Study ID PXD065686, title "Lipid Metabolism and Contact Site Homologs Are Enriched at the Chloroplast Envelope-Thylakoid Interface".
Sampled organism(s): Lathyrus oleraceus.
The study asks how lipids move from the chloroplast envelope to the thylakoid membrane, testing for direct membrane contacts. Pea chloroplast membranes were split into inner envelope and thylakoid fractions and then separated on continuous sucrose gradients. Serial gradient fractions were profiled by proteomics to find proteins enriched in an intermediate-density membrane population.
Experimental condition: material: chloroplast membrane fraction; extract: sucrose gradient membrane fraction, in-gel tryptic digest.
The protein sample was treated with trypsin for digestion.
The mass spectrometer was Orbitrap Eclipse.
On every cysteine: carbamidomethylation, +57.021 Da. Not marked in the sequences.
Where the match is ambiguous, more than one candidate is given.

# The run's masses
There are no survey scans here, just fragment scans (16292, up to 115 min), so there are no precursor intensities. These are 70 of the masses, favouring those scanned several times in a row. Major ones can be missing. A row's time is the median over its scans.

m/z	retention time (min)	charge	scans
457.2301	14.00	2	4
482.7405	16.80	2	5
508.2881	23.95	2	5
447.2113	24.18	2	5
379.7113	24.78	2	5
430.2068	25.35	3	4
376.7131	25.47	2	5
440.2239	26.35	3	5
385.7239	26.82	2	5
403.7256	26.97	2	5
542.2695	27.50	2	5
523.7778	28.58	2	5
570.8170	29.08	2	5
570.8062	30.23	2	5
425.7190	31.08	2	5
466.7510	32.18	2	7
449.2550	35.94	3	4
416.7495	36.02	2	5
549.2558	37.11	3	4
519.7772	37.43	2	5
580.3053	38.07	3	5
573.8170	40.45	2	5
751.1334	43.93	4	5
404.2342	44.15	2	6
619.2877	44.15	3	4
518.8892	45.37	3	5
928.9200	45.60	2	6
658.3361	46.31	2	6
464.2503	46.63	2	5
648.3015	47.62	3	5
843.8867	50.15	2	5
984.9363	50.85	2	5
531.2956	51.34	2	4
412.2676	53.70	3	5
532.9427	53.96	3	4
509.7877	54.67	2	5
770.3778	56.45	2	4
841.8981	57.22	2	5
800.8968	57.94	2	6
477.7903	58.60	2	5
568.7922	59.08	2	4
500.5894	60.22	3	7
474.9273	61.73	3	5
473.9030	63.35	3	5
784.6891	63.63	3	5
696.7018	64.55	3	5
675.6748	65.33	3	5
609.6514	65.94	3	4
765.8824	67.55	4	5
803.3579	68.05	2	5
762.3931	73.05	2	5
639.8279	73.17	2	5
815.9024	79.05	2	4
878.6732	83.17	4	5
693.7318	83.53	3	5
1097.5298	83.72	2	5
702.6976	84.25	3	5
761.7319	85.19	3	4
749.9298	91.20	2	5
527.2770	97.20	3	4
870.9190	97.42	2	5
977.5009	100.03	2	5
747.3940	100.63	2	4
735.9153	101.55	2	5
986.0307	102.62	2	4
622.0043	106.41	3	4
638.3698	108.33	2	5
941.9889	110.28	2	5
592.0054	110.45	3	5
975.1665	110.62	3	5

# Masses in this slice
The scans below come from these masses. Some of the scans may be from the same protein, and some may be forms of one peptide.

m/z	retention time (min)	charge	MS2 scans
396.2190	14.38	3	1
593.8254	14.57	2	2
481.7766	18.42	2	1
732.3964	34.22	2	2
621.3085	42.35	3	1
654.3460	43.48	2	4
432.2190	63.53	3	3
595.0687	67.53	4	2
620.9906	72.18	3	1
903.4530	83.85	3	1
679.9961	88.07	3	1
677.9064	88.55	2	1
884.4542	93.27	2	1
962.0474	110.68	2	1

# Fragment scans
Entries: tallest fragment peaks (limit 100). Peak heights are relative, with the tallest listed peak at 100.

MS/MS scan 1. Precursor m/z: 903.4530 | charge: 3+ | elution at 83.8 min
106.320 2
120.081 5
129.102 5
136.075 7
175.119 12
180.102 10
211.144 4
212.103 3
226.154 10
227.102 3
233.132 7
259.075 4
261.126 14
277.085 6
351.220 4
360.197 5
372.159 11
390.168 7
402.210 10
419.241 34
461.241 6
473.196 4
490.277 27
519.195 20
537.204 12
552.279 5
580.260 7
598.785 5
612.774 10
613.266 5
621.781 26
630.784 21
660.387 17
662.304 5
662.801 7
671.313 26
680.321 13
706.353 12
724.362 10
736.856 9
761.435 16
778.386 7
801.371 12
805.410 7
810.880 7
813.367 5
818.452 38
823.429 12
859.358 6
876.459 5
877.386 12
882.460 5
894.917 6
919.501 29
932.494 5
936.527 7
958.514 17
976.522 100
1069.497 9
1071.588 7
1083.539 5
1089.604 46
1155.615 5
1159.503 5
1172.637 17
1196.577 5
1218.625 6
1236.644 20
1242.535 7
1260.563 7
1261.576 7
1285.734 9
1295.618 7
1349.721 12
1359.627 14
Matched peaks:
ion	m/z
y1	175.119
y3	419.241
y4	490.277
y6	660.387
y7	761.435
y8	818.452
y9	919.501
y10	976.522
y11	1089.604
y12	1236.644
y13	1349.721
b4	537.204
b7	877.386
b10	1159.503
b10^2+	580.260
b11	1260.563
b11^2+	630.784
b12	1359.627
b12^2+	680.321
b13^2+	736.856
y3-NH3	402.210
y10-H2O	958.514
y11-H2O	1071.588
y12-CH4SO	1172.637
y12-H2O	1218.625
y13-CH4SO	1285.734
b4-H2O	519.195
b11-H2O^2+	621.781
b12-H2O^2+	671.313
b14-H2O^2+	801.371
PN internal	212.103
PK internal	226.154
IM[Oxidation]-CO internal	233.132
IM[Oxidation] internal	261.126
VIM[Oxidation] internal	360.197
TVIM[Oxidation] internal	461.241
PKDPN internal	552.279
imm(F)	120.081
b11 isotope	1261.576
Assignment: EMLM[Dioxidation]PKDPNATVIM[Oxidation]LGTGTGIAPFR
Conf.: very likely, 85%
Also possible: anything else [long shot, 15%]
Protein: Ferredoxin--NADP reductase, leaf isozyme, chloroplastic (PETH, P10933)

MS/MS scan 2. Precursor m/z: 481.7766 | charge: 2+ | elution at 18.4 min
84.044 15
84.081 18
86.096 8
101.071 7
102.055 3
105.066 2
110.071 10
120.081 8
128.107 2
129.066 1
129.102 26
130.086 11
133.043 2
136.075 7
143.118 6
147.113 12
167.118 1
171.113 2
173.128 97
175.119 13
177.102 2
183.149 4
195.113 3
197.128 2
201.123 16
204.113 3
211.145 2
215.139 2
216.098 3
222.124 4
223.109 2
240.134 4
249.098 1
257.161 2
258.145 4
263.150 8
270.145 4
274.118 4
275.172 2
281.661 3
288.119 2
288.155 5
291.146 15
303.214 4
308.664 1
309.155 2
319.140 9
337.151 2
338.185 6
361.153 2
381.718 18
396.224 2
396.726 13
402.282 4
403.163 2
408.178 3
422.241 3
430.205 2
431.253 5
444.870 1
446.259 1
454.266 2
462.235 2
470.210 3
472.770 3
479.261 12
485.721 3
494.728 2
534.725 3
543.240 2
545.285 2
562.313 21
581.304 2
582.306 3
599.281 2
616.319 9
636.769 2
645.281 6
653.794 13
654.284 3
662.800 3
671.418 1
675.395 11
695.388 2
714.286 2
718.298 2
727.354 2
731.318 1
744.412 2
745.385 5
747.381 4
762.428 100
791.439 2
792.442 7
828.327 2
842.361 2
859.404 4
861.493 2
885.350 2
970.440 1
Matched peaks:
ion	m/z
y1	175.119
y2	303.214
y3	402.282
y4	562.313
y4^2+	281.661
y5	675.395
y6	762.428
y6^2+	381.718
y7	861.493
y7^2+	431.253
b2	201.123
b3	288.155
y4-NH3	545.285
y6-H2O	744.412
b3-H2O	270.145
a2	173.128
prec-H2O^2+	472.770
SLC internal	361.153
imm(K-NH3)	84.081
imm(L/I)	86.096
imm(C(cam))	133.043
Assignment: TVSLCVKR
Conf.: near certain, 99%
Protein: Ferredoxin--NADP reductase, leaf isozyme, chloroplastic (PETH, P10933)

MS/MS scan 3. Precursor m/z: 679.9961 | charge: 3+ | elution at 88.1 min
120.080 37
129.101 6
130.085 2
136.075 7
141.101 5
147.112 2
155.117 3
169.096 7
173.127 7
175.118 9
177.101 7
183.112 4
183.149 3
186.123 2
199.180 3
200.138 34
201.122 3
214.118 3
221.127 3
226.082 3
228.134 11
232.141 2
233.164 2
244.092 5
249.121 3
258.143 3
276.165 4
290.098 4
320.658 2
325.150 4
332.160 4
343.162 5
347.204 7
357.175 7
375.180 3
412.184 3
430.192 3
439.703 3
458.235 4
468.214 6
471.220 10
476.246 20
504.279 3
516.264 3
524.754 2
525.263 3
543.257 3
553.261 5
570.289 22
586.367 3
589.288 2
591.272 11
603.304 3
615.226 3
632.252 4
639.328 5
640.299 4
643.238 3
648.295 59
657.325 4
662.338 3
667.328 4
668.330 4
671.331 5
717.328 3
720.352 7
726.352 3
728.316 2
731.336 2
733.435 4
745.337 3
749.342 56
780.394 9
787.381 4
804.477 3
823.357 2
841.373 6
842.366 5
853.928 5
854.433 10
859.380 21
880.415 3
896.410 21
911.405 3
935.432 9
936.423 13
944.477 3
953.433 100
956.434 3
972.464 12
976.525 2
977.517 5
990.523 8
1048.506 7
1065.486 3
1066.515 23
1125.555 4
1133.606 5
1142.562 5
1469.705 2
Matched peaks:
ion	m/z
y1	175.118
y2	276.165
y3	347.204
y4	476.246
y5	591.272
y6	648.295
y7	749.342
y8	896.410
y9	953.433
y10	1066.515
b2	228.134
b3	357.175
b4	471.220
b5	570.289
b6	657.325
b8	859.380
b9	972.464
b11	1142.562
y4-H2O	458.235
y7-H2O	731.336
y8-H2O^2+	439.703
y9-H2O^2+	468.214
y10-H2O	1048.506
y10-H2O^2+	524.754
b5-NH3	553.261
b6-NH3	640.299
b8-H2O	841.373
a2	200.138
NV-CO internal	186.123
NV internal	214.118
EN-H2O internal	226.082
EN internal	244.092
SSD internal	290.098
ENV-H2O internal	325.150
ENV internal	343.162
ENVS internal	430.192
imm(F)	120.080
Assignment: NIENVSSDILGFTGDEATR
Conf.: near certain, 99%
Protein: Protein TRIGALACTOSYLDIACYLGLYCEROL 2 (KIW84_055277, A0A9D4WXR6)

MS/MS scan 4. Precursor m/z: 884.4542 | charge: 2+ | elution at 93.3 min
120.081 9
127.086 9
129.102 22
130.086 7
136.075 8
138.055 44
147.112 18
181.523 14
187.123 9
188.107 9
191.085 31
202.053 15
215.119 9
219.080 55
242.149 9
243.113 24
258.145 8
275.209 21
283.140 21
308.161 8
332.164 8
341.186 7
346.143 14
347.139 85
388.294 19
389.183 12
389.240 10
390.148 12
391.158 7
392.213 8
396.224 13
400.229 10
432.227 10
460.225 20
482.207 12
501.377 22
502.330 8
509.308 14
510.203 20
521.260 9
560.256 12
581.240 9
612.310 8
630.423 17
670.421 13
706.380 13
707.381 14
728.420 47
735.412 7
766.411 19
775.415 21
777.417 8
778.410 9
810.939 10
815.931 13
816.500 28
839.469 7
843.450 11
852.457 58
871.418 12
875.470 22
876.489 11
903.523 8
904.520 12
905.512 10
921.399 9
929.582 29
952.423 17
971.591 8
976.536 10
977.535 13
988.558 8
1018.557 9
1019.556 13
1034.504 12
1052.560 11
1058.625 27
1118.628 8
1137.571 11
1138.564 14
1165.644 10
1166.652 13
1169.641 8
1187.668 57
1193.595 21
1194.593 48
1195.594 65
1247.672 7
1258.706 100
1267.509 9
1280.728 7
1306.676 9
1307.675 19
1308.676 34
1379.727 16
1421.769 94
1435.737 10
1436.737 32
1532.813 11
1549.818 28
Matched peaks:
ion	m/z
y1	147.112
y2	275.209
y3	388.294
y4	501.377
y5	630.423
y6	816.500
y7	929.582
y8	1058.625
y9	1187.668
y10	1258.706
y11	1421.769
y12	1549.818
y12^2+	775.415
y13^2+	810.939
b2	219.080
b3	347.139
b4	510.203
b5	581.240
y1-H2O	129.102
y1-NH3	130.086
y12-NH3	1532.813
y12-H2O^2+	766.411
b3-CH4SO	283.140
a2	191.085
a4	482.207
prec-CH4SO^2+	852.457
imm(Y)	136.075
Assignment: M[Oxidation]AQYAEELWELLKK
Conf.: near certain, 99%
Protein: Ferredoxin--NADP reductase, leaf isozyme, chloroplastic (PETH, P10933)

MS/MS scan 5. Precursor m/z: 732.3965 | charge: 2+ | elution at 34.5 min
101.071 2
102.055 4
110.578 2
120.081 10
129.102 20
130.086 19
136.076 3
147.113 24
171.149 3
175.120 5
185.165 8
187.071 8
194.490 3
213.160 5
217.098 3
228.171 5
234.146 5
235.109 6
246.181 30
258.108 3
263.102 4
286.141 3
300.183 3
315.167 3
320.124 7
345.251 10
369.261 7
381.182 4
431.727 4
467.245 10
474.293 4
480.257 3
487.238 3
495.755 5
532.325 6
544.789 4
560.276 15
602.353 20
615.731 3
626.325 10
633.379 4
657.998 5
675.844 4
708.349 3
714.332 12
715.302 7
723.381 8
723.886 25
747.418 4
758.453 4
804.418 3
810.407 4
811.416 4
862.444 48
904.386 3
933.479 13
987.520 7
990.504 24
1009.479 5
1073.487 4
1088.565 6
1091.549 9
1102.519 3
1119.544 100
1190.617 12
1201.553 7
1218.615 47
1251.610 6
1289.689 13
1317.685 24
Matched peaks:
ion	m/z
y1	147.113
y2	246.181
y3	345.251
y4	474.293
y6	602.353
b3	369.261
b4	532.325
b5	633.379
b6	747.418
b7	862.444
b7^2+	431.727
b8	933.479
b8^2+	467.245
b9	990.504
b9^2+	495.755
b10	1119.544
b10^2+	560.276
b11	1218.615
b12	1317.685
y1-H2O	129.102
y1-NH3	130.086
y2-H2O	228.171
y12-H2O	1289.689
b9-NH3^2+	487.238
b10-NH3	1102.519
a10	1091.549
a11	1190.617
prec-NH3^2+	723.886
LV-CO internal	185.165
DA internal	187.071
LV internal	213.160
AGE internal	258.108
GEV internal	286.141
imm(E)	102.055
imm(Y)	136.076
Assignment: RLVYTNDAGEVVK
Conf.: near certain, 99%
Protein: Ferredoxin--NADP reductase, leaf isozyme, chloroplastic (PETH, P10933)

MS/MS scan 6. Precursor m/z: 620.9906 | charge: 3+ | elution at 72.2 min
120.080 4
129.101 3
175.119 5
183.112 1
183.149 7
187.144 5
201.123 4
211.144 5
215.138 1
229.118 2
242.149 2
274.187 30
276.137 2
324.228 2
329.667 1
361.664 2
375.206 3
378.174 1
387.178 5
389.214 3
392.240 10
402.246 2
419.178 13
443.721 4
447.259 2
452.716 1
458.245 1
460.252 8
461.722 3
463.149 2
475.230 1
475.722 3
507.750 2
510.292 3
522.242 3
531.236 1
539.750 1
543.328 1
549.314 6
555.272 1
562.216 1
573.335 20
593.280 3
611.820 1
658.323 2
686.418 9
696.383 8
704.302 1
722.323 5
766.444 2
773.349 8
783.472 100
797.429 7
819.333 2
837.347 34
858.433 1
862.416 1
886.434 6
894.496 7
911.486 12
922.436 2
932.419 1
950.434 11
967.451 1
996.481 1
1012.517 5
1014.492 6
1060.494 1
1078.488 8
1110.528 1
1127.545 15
Matched peaks:
ion	m/z
y1	175.119
y2	274.187
y3	389.214
y4	460.252
y5	573.335
y6	686.418
y7	783.472
y7^2+	392.240
b2	276.137
b3	375.206
b4	522.242
b5	593.280
b6	722.323
b6^2+	361.664
b7	837.347
b7^2+	419.178
b8	950.434
b8^2+	475.722
b9	1078.488
b9^2+	539.750
y7-NH3	766.444
y8-NH3	894.496
b4-CH4SO	458.245
b6-CH4SO	658.323
b7-CH4SO	773.349
b7-H2O	819.333
b8-CH4SO	886.434
b8-H2O	932.419
b9-CH4SO	1014.492
b9-NH3^2+	531.236
a8	922.436
PL-CO internal	183.149
DL-CO internal	201.123
PL internal	211.144
DL internal	229.118
LQ internal	242.149
PLL internal	324.228
M[Oxidation]AED internal	463.149
PLLAD internal	510.292
Assignment: M[Oxidation]KVM[Oxidation]AEDLQPLLADVR
Conf.: near certain, 99%
Protein: Protein TRIGALACTOSYLDIACYLGLYCEROL 2 (KIW84_055277, A0A9D4WXR6)

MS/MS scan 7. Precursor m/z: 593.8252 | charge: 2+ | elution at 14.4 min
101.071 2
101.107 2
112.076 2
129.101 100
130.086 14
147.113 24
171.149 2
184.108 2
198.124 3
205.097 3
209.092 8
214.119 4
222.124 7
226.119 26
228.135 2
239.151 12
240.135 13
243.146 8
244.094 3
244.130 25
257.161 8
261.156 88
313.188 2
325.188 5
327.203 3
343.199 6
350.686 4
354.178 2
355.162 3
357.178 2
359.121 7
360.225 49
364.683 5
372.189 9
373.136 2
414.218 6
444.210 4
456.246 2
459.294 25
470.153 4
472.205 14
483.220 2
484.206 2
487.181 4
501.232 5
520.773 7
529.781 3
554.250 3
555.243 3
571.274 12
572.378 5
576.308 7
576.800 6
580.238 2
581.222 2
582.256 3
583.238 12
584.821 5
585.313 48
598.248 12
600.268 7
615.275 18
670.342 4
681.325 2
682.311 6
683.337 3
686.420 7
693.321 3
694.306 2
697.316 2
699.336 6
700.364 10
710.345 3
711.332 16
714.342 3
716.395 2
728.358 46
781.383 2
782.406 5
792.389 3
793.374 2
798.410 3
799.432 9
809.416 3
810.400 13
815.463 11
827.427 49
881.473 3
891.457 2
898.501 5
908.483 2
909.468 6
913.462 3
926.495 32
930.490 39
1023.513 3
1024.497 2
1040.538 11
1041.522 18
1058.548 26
Matched peaks:
ion	m/z
y1	147.113
y2	261.156
y3	360.225
y4	459.294
y5	572.378
y6	686.420
y7	815.463
y8	930.490
y9	1058.548
y9^2+	529.781
b2	257.161
b3	372.189
b4	501.232
b5	615.275
b6	728.358
b6^2+	364.683
b7	827.427
b7^2+	414.218
b8	926.495
b9	1040.538
b9^2+	520.773
y1-H2O	129.101
y1-NH3	130.086
y2-H2O	243.146
y2-NH3	244.130
y3-NH3	343.199
y8-NH3	913.462
y9-NH3	1041.522
b2-H2O	239.151
b2-NH3	240.135
b3-H2O	354.178
b3-NH3	355.162
b4-H2O	483.220
b4-NH3	484.206
b5-NH3	598.248
b6-H2O	710.345
b6-NH3	711.332
b7-H2O	809.416
b7-NH3	810.400
b8-H2O	908.483
b8-NH3	909.468
b9-NH3	1023.513
a1	101.107
a6	700.364
a7	799.432
a8	898.501
prec-H2O^2+	584.821
prec-NH3^2+	585.313
VN internal	214.119
NI internal	228.135
QD internal	244.094
VVN internal	313.188
NIV internal	327.203
ENI internal	357.178
DEN internal	359.121
QDE internal	373.136
ENIV internal	456.246
DENI internal	472.205
QDEN internal	487.181
imm(Q)	101.071
Assignment: KQDENIVVNK
Conf.: near certain, 99%
Protein: Ferredoxin--NADP reductase, leaf isozyme, chloroplastic (PETH, P10933)

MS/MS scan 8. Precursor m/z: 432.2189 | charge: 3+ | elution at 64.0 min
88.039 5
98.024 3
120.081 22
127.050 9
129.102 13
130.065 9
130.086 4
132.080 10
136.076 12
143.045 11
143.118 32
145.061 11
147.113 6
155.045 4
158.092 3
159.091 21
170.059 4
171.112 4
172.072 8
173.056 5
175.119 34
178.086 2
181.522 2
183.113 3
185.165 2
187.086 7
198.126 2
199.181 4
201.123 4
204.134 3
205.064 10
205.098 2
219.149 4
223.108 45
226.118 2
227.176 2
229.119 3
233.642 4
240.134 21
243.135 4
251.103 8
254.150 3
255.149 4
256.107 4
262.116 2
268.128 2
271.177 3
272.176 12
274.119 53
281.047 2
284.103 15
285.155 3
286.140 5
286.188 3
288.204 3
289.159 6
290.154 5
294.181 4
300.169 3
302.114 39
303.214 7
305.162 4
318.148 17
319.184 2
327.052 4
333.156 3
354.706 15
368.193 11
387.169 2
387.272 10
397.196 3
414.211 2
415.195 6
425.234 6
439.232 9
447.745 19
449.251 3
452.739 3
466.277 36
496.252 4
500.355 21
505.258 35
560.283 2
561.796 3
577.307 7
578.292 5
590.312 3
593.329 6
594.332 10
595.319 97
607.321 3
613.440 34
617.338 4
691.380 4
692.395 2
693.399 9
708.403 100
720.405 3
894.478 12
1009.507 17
Matched peaks:
ion	m/z
y1	175.119
y2	303.214
y3	466.277
y3^2+	233.642
y4	595.319
y5	708.403
y5^2+	354.706
y6	894.478
y6^2+	447.745
y7	1009.507
y7^2+	505.258
y8^2+	561.796
y9^2+	590.312
b2	173.056
b3	286.140
y1-NH3	158.092
y2-NH3	286.188
y3-NH3	449.251
y4-H2O	577.307
y4-NH3	578.292
y4-H2O^2+	289.159
y5-NH3	691.380
y6-NH3^2+	439.232
y7-H2O^2+	496.252
b2-H2O	155.045
b3-H2O	268.128
a1	88.039
a2	145.061
GI-CO internal	143.118
GI internal	171.112
ID-CO internal	201.123
ID internal	229.119
IE internal	243.135
WI-CO internal	272.176
DW-CO internal	274.119
WI internal	300.169
DW internal	302.114
IDW internal	415.195
imm(Y)	136.076
imm(W)	159.091
Assignment: DGIDWIEYKR
Conf.: near certain, 99%
Protein: Ferredoxin--NADP reductase, leaf isozyme, chloroplastic (PETH, P10933)

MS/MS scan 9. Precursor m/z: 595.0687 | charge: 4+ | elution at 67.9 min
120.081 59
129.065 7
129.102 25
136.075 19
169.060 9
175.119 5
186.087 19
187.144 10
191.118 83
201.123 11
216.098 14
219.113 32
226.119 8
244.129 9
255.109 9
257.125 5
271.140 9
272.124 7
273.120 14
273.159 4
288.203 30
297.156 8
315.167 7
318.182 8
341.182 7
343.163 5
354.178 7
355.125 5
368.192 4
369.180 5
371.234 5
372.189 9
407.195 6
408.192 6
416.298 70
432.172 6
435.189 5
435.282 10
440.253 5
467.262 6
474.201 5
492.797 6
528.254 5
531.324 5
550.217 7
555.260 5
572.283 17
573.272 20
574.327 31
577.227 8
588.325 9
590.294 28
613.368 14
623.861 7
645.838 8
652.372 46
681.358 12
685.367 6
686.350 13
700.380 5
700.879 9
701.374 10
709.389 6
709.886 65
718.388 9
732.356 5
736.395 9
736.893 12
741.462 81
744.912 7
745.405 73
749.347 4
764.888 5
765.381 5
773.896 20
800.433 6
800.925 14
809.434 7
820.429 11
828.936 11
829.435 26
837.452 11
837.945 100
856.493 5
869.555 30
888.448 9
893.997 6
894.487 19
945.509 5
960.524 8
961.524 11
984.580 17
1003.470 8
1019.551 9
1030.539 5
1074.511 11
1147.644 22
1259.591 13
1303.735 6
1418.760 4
Matched peaks: no ion series assigned
Assignment: unknown

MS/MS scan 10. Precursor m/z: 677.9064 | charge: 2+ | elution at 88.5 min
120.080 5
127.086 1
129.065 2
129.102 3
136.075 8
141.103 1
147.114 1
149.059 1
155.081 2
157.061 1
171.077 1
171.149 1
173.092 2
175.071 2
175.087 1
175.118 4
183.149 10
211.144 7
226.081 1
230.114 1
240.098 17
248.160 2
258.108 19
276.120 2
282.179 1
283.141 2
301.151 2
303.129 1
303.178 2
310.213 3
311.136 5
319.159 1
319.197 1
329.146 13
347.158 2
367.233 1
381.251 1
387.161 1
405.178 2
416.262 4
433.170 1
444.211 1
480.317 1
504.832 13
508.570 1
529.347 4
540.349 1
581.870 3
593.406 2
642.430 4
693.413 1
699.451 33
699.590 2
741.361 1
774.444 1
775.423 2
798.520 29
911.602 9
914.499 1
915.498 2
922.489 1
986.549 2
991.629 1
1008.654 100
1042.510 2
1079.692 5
Matched peaks:
ion	m/z
y1	175.118
y2	303.178
y3	416.262
y4	529.347
y5	642.430
y6	699.451
y7	798.520
y8	911.602
y9	1008.654
y9^2+	504.832
y10	1079.692
y10^2+	540.349
b2	175.071
b3	276.120
b4	347.158
b5	444.211
y9-NH3	991.629
y11-H2O^2+	581.870
b2-H2O	157.061
b3-H2O	258.108
b4-H2O	329.146
a4	319.159
TA-H2O internal	155.081
TA internal	173.092
PI-CO internal	183.149
PI internal	211.144
API internal	282.179
PIV internal	310.213
PIVG internal	367.233
APIV internal	381.251
PIVGL internal	480.317
PIVGLI internal	593.406
Assignment: SSTAPIVGLILQR
Conf.: near certain, 99%
Protein: magnesium chelatase (KIW84_062817, A0A9D4W9D3)

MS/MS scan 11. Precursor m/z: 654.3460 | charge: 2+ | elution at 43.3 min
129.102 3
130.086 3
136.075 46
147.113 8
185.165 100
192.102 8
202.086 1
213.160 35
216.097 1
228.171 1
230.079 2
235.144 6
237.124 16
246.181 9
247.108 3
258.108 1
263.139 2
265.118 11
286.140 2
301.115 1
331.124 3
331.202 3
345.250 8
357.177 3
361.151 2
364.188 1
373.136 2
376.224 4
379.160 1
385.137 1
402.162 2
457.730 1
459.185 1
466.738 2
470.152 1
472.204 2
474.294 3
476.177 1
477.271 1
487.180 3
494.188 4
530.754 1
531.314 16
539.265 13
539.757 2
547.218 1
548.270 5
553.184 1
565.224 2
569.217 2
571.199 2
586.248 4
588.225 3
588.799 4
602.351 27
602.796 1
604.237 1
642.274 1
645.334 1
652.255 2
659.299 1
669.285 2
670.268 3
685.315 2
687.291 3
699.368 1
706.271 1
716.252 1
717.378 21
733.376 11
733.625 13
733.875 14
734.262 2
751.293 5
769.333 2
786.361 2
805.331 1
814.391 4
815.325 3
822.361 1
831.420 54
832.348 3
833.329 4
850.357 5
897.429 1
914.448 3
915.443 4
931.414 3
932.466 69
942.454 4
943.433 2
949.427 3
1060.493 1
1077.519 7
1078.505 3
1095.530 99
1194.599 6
Relative to scan 5, the neutral mass is about 156.10 Da lighter. Shared peaks include that scan's y1, y2, y3, y4 and y6. Shifted by that mass: scan 5's b3 to 213.160 (b2 here), b4 to 376.224 (b3 here), b5 to 477.271 (b4 here).
Matched peaks:
ion	m/z
y1	147.113
y2	246.181
y3	345.250
y4	474.294
y5	531.314
y6	602.351
y7	717.378
y8	831.420
y9	932.466
y9^2+	466.738
y10	1095.530
y10^2+	548.270
y11	1194.599
b2	213.160
b3	376.224
b4	477.271
y1-H2O	129.102
y1-NH3	130.086
y2-H2O	228.171
y7-H2O	699.368
y8-NH3	814.391
y9-NH3	915.443
y9-H2O^2+	457.730
y10-H2O	1077.519
y10-NH3	1078.505
y10-H2O^2+	539.265
y10-NH3^2+	539.757
y11-H2O^2+	588.799
a2	185.165
prec-H2O^2+	645.334
TN internal	216.097
ND internal	230.079
VY-CO internal	235.144
YT-CO internal	237.124
YT-H2O internal	247.108
AGE internal	258.108
VY internal	263.139
YT internal	265.118
GEV internal	286.140
NDA internal	301.115
TND internal	331.124
AGEV internal	357.177
YTN-H2O internal	361.151
VYT internal	364.188
DAGE internal	373.136
YTN internal	379.160
TNDA internal	402.162
YTND internal	494.188
imm(Y)	136.075
Assignment: LVYTNDAGEVVK
Conf.: near certain, 99%
Protein: Ferredoxin--NADP reductase, leaf isozyme, chloroplastic (PETH, P10933)

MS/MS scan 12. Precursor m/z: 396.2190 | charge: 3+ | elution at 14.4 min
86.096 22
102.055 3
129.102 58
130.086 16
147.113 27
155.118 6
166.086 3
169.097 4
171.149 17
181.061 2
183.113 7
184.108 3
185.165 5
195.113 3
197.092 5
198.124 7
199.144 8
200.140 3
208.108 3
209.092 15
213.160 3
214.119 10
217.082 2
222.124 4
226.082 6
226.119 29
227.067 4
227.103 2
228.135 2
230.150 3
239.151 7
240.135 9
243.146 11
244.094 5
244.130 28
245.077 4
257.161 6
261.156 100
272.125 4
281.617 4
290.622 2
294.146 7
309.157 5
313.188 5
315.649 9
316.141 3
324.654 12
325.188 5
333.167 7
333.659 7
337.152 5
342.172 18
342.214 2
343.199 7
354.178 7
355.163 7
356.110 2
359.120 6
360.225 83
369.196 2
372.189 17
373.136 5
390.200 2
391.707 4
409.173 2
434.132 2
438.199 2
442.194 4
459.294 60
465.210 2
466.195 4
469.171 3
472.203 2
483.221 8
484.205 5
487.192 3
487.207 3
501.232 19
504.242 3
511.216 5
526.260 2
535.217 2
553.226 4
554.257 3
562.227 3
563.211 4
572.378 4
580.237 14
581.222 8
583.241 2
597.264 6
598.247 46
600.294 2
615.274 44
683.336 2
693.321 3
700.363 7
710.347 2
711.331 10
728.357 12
The same neutral mass as scan 7, in a different charge state and at about the same time. Recurring here: that scan's b4, b5, b6, y1, y2, y3, y4 and y5.
Matched peaks:
ion	m/z
y1	147.113
y2	261.156
y3	360.225
y4	459.294
y4^2+	230.150
y5	572.378
b2	257.161
b3	372.189
b4	501.232
b5	615.274
b6	728.357
y1-H2O	129.102
y1-NH3	130.086
y2-H2O	243.146
y2-NH3	244.130
y3-H2O	342.214
y3-NH3	343.199
b2-H2O	239.151
b2-NH3	240.135
b3-H2O	354.178
b3-NH3	355.163
b4-H2O	483.221
b4-NH3	484.205
b5-H2O	597.264
b5-NH3	598.247
b6-H2O	710.347
b6-NH3	711.331
a6	700.363
VV-CO internal	171.149
IV-CO internal	185.165
VV internal	199.144
NI-CO internal	200.140
IV internal	213.160
VN internal	214.119
DE-CO internal	217.082
DE-H2O internal	227.067
NI internal	228.135
QD internal	244.094
DE internal	245.077
VVN internal	313.188
DEN internal	359.120
QDE internal	373.136
DENI internal	472.203
imm(L/I)	86.096
imm(E)	102.055
Assignment: KQDENIVVNK
Conf.: near certain, 99%
Protein: Ferredoxin--NADP reductase, leaf isozyme, chloroplastic (PETH, P10933)

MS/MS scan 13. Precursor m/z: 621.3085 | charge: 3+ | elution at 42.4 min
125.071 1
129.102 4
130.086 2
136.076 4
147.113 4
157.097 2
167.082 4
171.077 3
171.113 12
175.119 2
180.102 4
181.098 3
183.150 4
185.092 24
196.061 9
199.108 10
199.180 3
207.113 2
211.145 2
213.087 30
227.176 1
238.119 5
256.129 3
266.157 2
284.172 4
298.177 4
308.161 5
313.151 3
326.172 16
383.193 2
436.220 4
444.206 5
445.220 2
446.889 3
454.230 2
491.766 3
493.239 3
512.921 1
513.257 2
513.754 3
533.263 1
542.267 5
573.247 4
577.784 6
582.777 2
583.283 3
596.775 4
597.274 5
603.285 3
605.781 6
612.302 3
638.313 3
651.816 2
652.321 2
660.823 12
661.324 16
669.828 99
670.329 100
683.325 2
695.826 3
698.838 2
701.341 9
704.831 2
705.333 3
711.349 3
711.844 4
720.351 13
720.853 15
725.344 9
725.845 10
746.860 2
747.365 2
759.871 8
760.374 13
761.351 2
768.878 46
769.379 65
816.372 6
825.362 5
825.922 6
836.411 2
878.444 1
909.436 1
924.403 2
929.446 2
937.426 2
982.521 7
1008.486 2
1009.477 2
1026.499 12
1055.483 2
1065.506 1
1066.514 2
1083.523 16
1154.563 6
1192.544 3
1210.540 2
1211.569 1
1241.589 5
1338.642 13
Matched peaks:
ion	m/z
y1	147.113
y2	284.172
y3	444.206
y4	573.247
y5	701.341
y6	816.372
y7	929.446
y8	1026.499
y8^2+	513.754
y9	1083.523
y9^2+	542.267
y10	1154.563
y10^2+	577.784
y11	1241.589
y12	1338.642
y12^2+	669.828
y13^2+	720.351
y14^2+	768.878
y14^3+	512.921
b2	213.087
b3	326.172
b9	836.411
y1-H2O	129.102
y1-NH3	130.086
y5-H2O	683.325
y8-H2O	1008.486
y8-NH3	1009.477
y9-H2O	1065.506
y9-H2O^2+	533.263
y11-H2O^2+	612.302
y12-H2O^2+	660.823
y13-H2O^2+	711.349
y13-NH3^2+	711.844
y14-H2O^2+	759.871
y14-NH3^2+	760.374
b3-H2O	308.161
a2	185.092
a3	298.177
PT-CO internal	171.113
PT-H2O internal	181.098
PI-CO internal	183.150
PT internal	199.108
PI internal	211.145
PSA-H2O internal	238.119
PSA internal	256.129
PSAG internal	313.151
PTPS internal	383.193
PTPSA internal	454.230
y14^3+ isotope	513.257
y12-H2O^2+ isotope	661.324
y12^2+ isotope	670.329
y13^2+ isotope	720.853
y14^2+ isotope	769.379
y9-H2O isotope	1066.514
Assignment: DPIPTPSAGPLDKECHK
Conf.: near certain, 99%
Protein: Protein TRIGALACTOSYLDIACYLGLYCEROL 2 (KIW84_055277, A0A9D4WXR6)

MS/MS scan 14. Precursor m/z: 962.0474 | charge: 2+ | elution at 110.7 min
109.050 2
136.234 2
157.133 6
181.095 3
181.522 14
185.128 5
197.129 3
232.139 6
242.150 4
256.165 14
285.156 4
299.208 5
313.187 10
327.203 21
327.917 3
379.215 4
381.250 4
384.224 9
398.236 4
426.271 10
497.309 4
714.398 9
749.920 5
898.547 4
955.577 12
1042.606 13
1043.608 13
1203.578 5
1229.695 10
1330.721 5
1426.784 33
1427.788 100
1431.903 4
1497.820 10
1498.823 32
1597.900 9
Matched peaks:
ion	m/z
y2	232.139
y3	379.215
y8	898.547
y9	955.577
y10	1042.606
y13	1426.784
y14	1497.820
b2	185.128
b3	256.165
b4	327.203
b5	426.271
b6	497.309
b15-H2O	1427.788
a2	157.133
a4	299.208
AAV internal	242.150
AAVA internal	313.187
y10 isotope	1043.608
Assignment: AIAAVAPTWSGPLPIVFGR
Conf.: near certain, 99%
Protein: AB hydrolase-1 domain-containing protein (KIW84_041668, A0A9D4X8V8)

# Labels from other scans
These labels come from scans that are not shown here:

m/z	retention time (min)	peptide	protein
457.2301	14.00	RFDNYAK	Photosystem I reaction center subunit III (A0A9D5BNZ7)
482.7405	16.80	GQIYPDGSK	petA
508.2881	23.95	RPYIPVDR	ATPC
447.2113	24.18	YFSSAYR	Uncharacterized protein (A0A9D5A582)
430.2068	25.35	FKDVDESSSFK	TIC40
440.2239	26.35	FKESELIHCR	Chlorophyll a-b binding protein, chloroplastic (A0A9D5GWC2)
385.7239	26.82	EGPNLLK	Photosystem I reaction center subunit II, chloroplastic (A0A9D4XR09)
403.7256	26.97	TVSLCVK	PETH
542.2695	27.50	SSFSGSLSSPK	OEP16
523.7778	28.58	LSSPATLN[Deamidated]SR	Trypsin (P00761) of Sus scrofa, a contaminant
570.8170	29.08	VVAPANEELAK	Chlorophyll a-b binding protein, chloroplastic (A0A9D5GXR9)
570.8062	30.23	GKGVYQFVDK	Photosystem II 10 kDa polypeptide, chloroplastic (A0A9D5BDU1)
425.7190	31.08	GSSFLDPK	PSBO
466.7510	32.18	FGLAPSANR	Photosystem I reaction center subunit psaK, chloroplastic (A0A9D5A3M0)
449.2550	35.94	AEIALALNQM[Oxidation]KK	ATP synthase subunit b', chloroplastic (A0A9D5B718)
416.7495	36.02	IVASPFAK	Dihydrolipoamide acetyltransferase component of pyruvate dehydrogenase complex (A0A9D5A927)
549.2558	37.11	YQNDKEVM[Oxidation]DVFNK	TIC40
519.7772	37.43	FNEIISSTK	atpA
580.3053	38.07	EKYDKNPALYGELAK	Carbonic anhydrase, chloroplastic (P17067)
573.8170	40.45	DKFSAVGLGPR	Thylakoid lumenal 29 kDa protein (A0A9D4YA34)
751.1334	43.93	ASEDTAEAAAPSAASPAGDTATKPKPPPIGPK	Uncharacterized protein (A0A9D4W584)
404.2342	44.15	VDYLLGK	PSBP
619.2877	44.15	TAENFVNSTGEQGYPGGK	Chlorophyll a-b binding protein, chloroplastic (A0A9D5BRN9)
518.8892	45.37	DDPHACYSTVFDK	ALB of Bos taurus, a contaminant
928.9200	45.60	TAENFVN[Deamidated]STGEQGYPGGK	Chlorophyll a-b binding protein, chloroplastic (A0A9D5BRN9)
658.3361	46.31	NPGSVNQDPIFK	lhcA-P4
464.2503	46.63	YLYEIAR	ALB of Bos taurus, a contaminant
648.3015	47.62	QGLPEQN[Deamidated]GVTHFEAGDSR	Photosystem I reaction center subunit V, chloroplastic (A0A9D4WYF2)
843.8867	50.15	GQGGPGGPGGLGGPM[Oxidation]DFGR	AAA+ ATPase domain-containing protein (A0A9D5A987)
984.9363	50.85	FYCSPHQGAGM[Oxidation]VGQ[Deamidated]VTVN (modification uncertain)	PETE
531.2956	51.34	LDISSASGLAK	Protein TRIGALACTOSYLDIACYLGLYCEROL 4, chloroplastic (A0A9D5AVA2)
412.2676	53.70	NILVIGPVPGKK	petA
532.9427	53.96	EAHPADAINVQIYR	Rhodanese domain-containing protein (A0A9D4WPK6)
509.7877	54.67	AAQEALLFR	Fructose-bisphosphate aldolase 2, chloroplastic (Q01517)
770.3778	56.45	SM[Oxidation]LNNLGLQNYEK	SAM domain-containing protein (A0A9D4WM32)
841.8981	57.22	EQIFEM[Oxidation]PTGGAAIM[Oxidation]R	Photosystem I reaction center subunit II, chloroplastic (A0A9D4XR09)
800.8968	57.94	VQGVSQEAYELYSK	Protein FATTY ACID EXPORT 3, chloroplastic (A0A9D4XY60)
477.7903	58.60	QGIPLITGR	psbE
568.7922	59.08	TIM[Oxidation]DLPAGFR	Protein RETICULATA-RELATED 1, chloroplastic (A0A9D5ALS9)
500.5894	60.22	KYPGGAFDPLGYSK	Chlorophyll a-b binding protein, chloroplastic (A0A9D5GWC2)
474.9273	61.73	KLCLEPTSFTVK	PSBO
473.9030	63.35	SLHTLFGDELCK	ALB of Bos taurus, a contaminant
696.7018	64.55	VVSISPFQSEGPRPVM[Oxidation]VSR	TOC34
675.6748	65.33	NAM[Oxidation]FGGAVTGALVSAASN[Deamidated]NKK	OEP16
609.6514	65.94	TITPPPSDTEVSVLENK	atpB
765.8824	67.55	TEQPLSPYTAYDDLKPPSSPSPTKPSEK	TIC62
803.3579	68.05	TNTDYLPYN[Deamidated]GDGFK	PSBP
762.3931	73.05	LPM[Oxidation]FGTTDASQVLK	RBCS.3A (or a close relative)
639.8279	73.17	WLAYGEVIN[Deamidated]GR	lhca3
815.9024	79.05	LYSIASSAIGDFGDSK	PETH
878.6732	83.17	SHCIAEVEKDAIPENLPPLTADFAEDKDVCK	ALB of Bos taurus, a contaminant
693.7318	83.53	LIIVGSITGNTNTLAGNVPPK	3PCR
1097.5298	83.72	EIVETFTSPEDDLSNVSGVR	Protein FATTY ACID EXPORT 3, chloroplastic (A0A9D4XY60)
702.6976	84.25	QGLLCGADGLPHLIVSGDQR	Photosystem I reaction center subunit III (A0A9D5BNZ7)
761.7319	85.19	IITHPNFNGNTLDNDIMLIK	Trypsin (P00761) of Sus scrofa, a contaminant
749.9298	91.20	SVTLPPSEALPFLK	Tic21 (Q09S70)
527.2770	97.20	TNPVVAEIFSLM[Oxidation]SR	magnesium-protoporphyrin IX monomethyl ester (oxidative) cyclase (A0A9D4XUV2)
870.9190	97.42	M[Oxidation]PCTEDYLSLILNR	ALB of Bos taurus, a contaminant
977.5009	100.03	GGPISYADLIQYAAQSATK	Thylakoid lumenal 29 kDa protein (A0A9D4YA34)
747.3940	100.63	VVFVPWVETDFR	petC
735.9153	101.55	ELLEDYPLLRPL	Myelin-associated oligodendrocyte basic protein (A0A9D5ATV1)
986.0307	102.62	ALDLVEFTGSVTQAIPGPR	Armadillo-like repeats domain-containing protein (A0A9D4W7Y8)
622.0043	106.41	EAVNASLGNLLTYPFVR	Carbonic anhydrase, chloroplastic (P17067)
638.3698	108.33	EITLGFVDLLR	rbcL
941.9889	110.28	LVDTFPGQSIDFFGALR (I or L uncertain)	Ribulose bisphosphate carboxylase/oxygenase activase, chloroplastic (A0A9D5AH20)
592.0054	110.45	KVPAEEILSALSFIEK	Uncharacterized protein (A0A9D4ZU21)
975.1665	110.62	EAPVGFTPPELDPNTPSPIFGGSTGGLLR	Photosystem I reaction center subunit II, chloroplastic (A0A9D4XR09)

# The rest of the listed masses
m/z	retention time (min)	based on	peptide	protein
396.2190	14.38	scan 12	KQDENIVVNK	PETH
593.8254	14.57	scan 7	KQDENIVVNK	PETH
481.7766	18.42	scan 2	TVSLCVKR	PETH
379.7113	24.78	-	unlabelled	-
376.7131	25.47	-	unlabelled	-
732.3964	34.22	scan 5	RLVYTNDAGEVVK	PETH
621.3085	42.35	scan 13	DPIPTPSAGPLDKECHK	Protein TRIGALACTOSYLDIACYLGLYCEROL 2 (A0A9D4WXR6)
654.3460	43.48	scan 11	LVYTNDAGEVVK	PETH
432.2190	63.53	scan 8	DGIDWIEYKR	PETH
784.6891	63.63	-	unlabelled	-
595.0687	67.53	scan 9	unlabelled	-
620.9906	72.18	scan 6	M[Oxidation]KVM[Oxidation]AEDLQPLLADVR	Protein TRIGALACTOSYLDIACYLGLYCEROL 2 (A0A9D4WXR6)
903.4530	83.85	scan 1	EMLM[Dioxidation]PKDPNATVIM[Oxidation]LGTGTGIAPFR	PETH
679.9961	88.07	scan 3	NIENVSSDILGFTGDEATR	Protein TRIGALACTOSYLDIACYLGLYCEROL 2 (A0A9D4WXR6)
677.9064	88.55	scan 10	SSTAPIVGLILQR	magnesium chelatase (A0A9D4W9D3)
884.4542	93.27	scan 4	M[Oxidation]AQYAEELWELLKK	PETH
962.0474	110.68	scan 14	AIAAVAPTWSGPLPIVFGR	AB hydrolase-1 domain-containing protein (A0A9D4X8V8)

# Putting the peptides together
- Scans 1, 2, 4, 5, 7, 8, 11 and 12: 7 peptides of Ferredoxin--NADP reductase, leaf isozyme, chloroplastic (PETH, P10933). These scans cover residues 68-77, 156-175, 200-224, 297-310 and 338-347 of its 360 residues.
- Scans 3, 6 and 13: 3 peptides of Protein TRIGALACTOSYLDIACYLGLYCEROL 2 (KIW84_055277, A0A9D4WXR6). These scans cover residues 190-206, 268-283 and 334-352 of its 366 residues.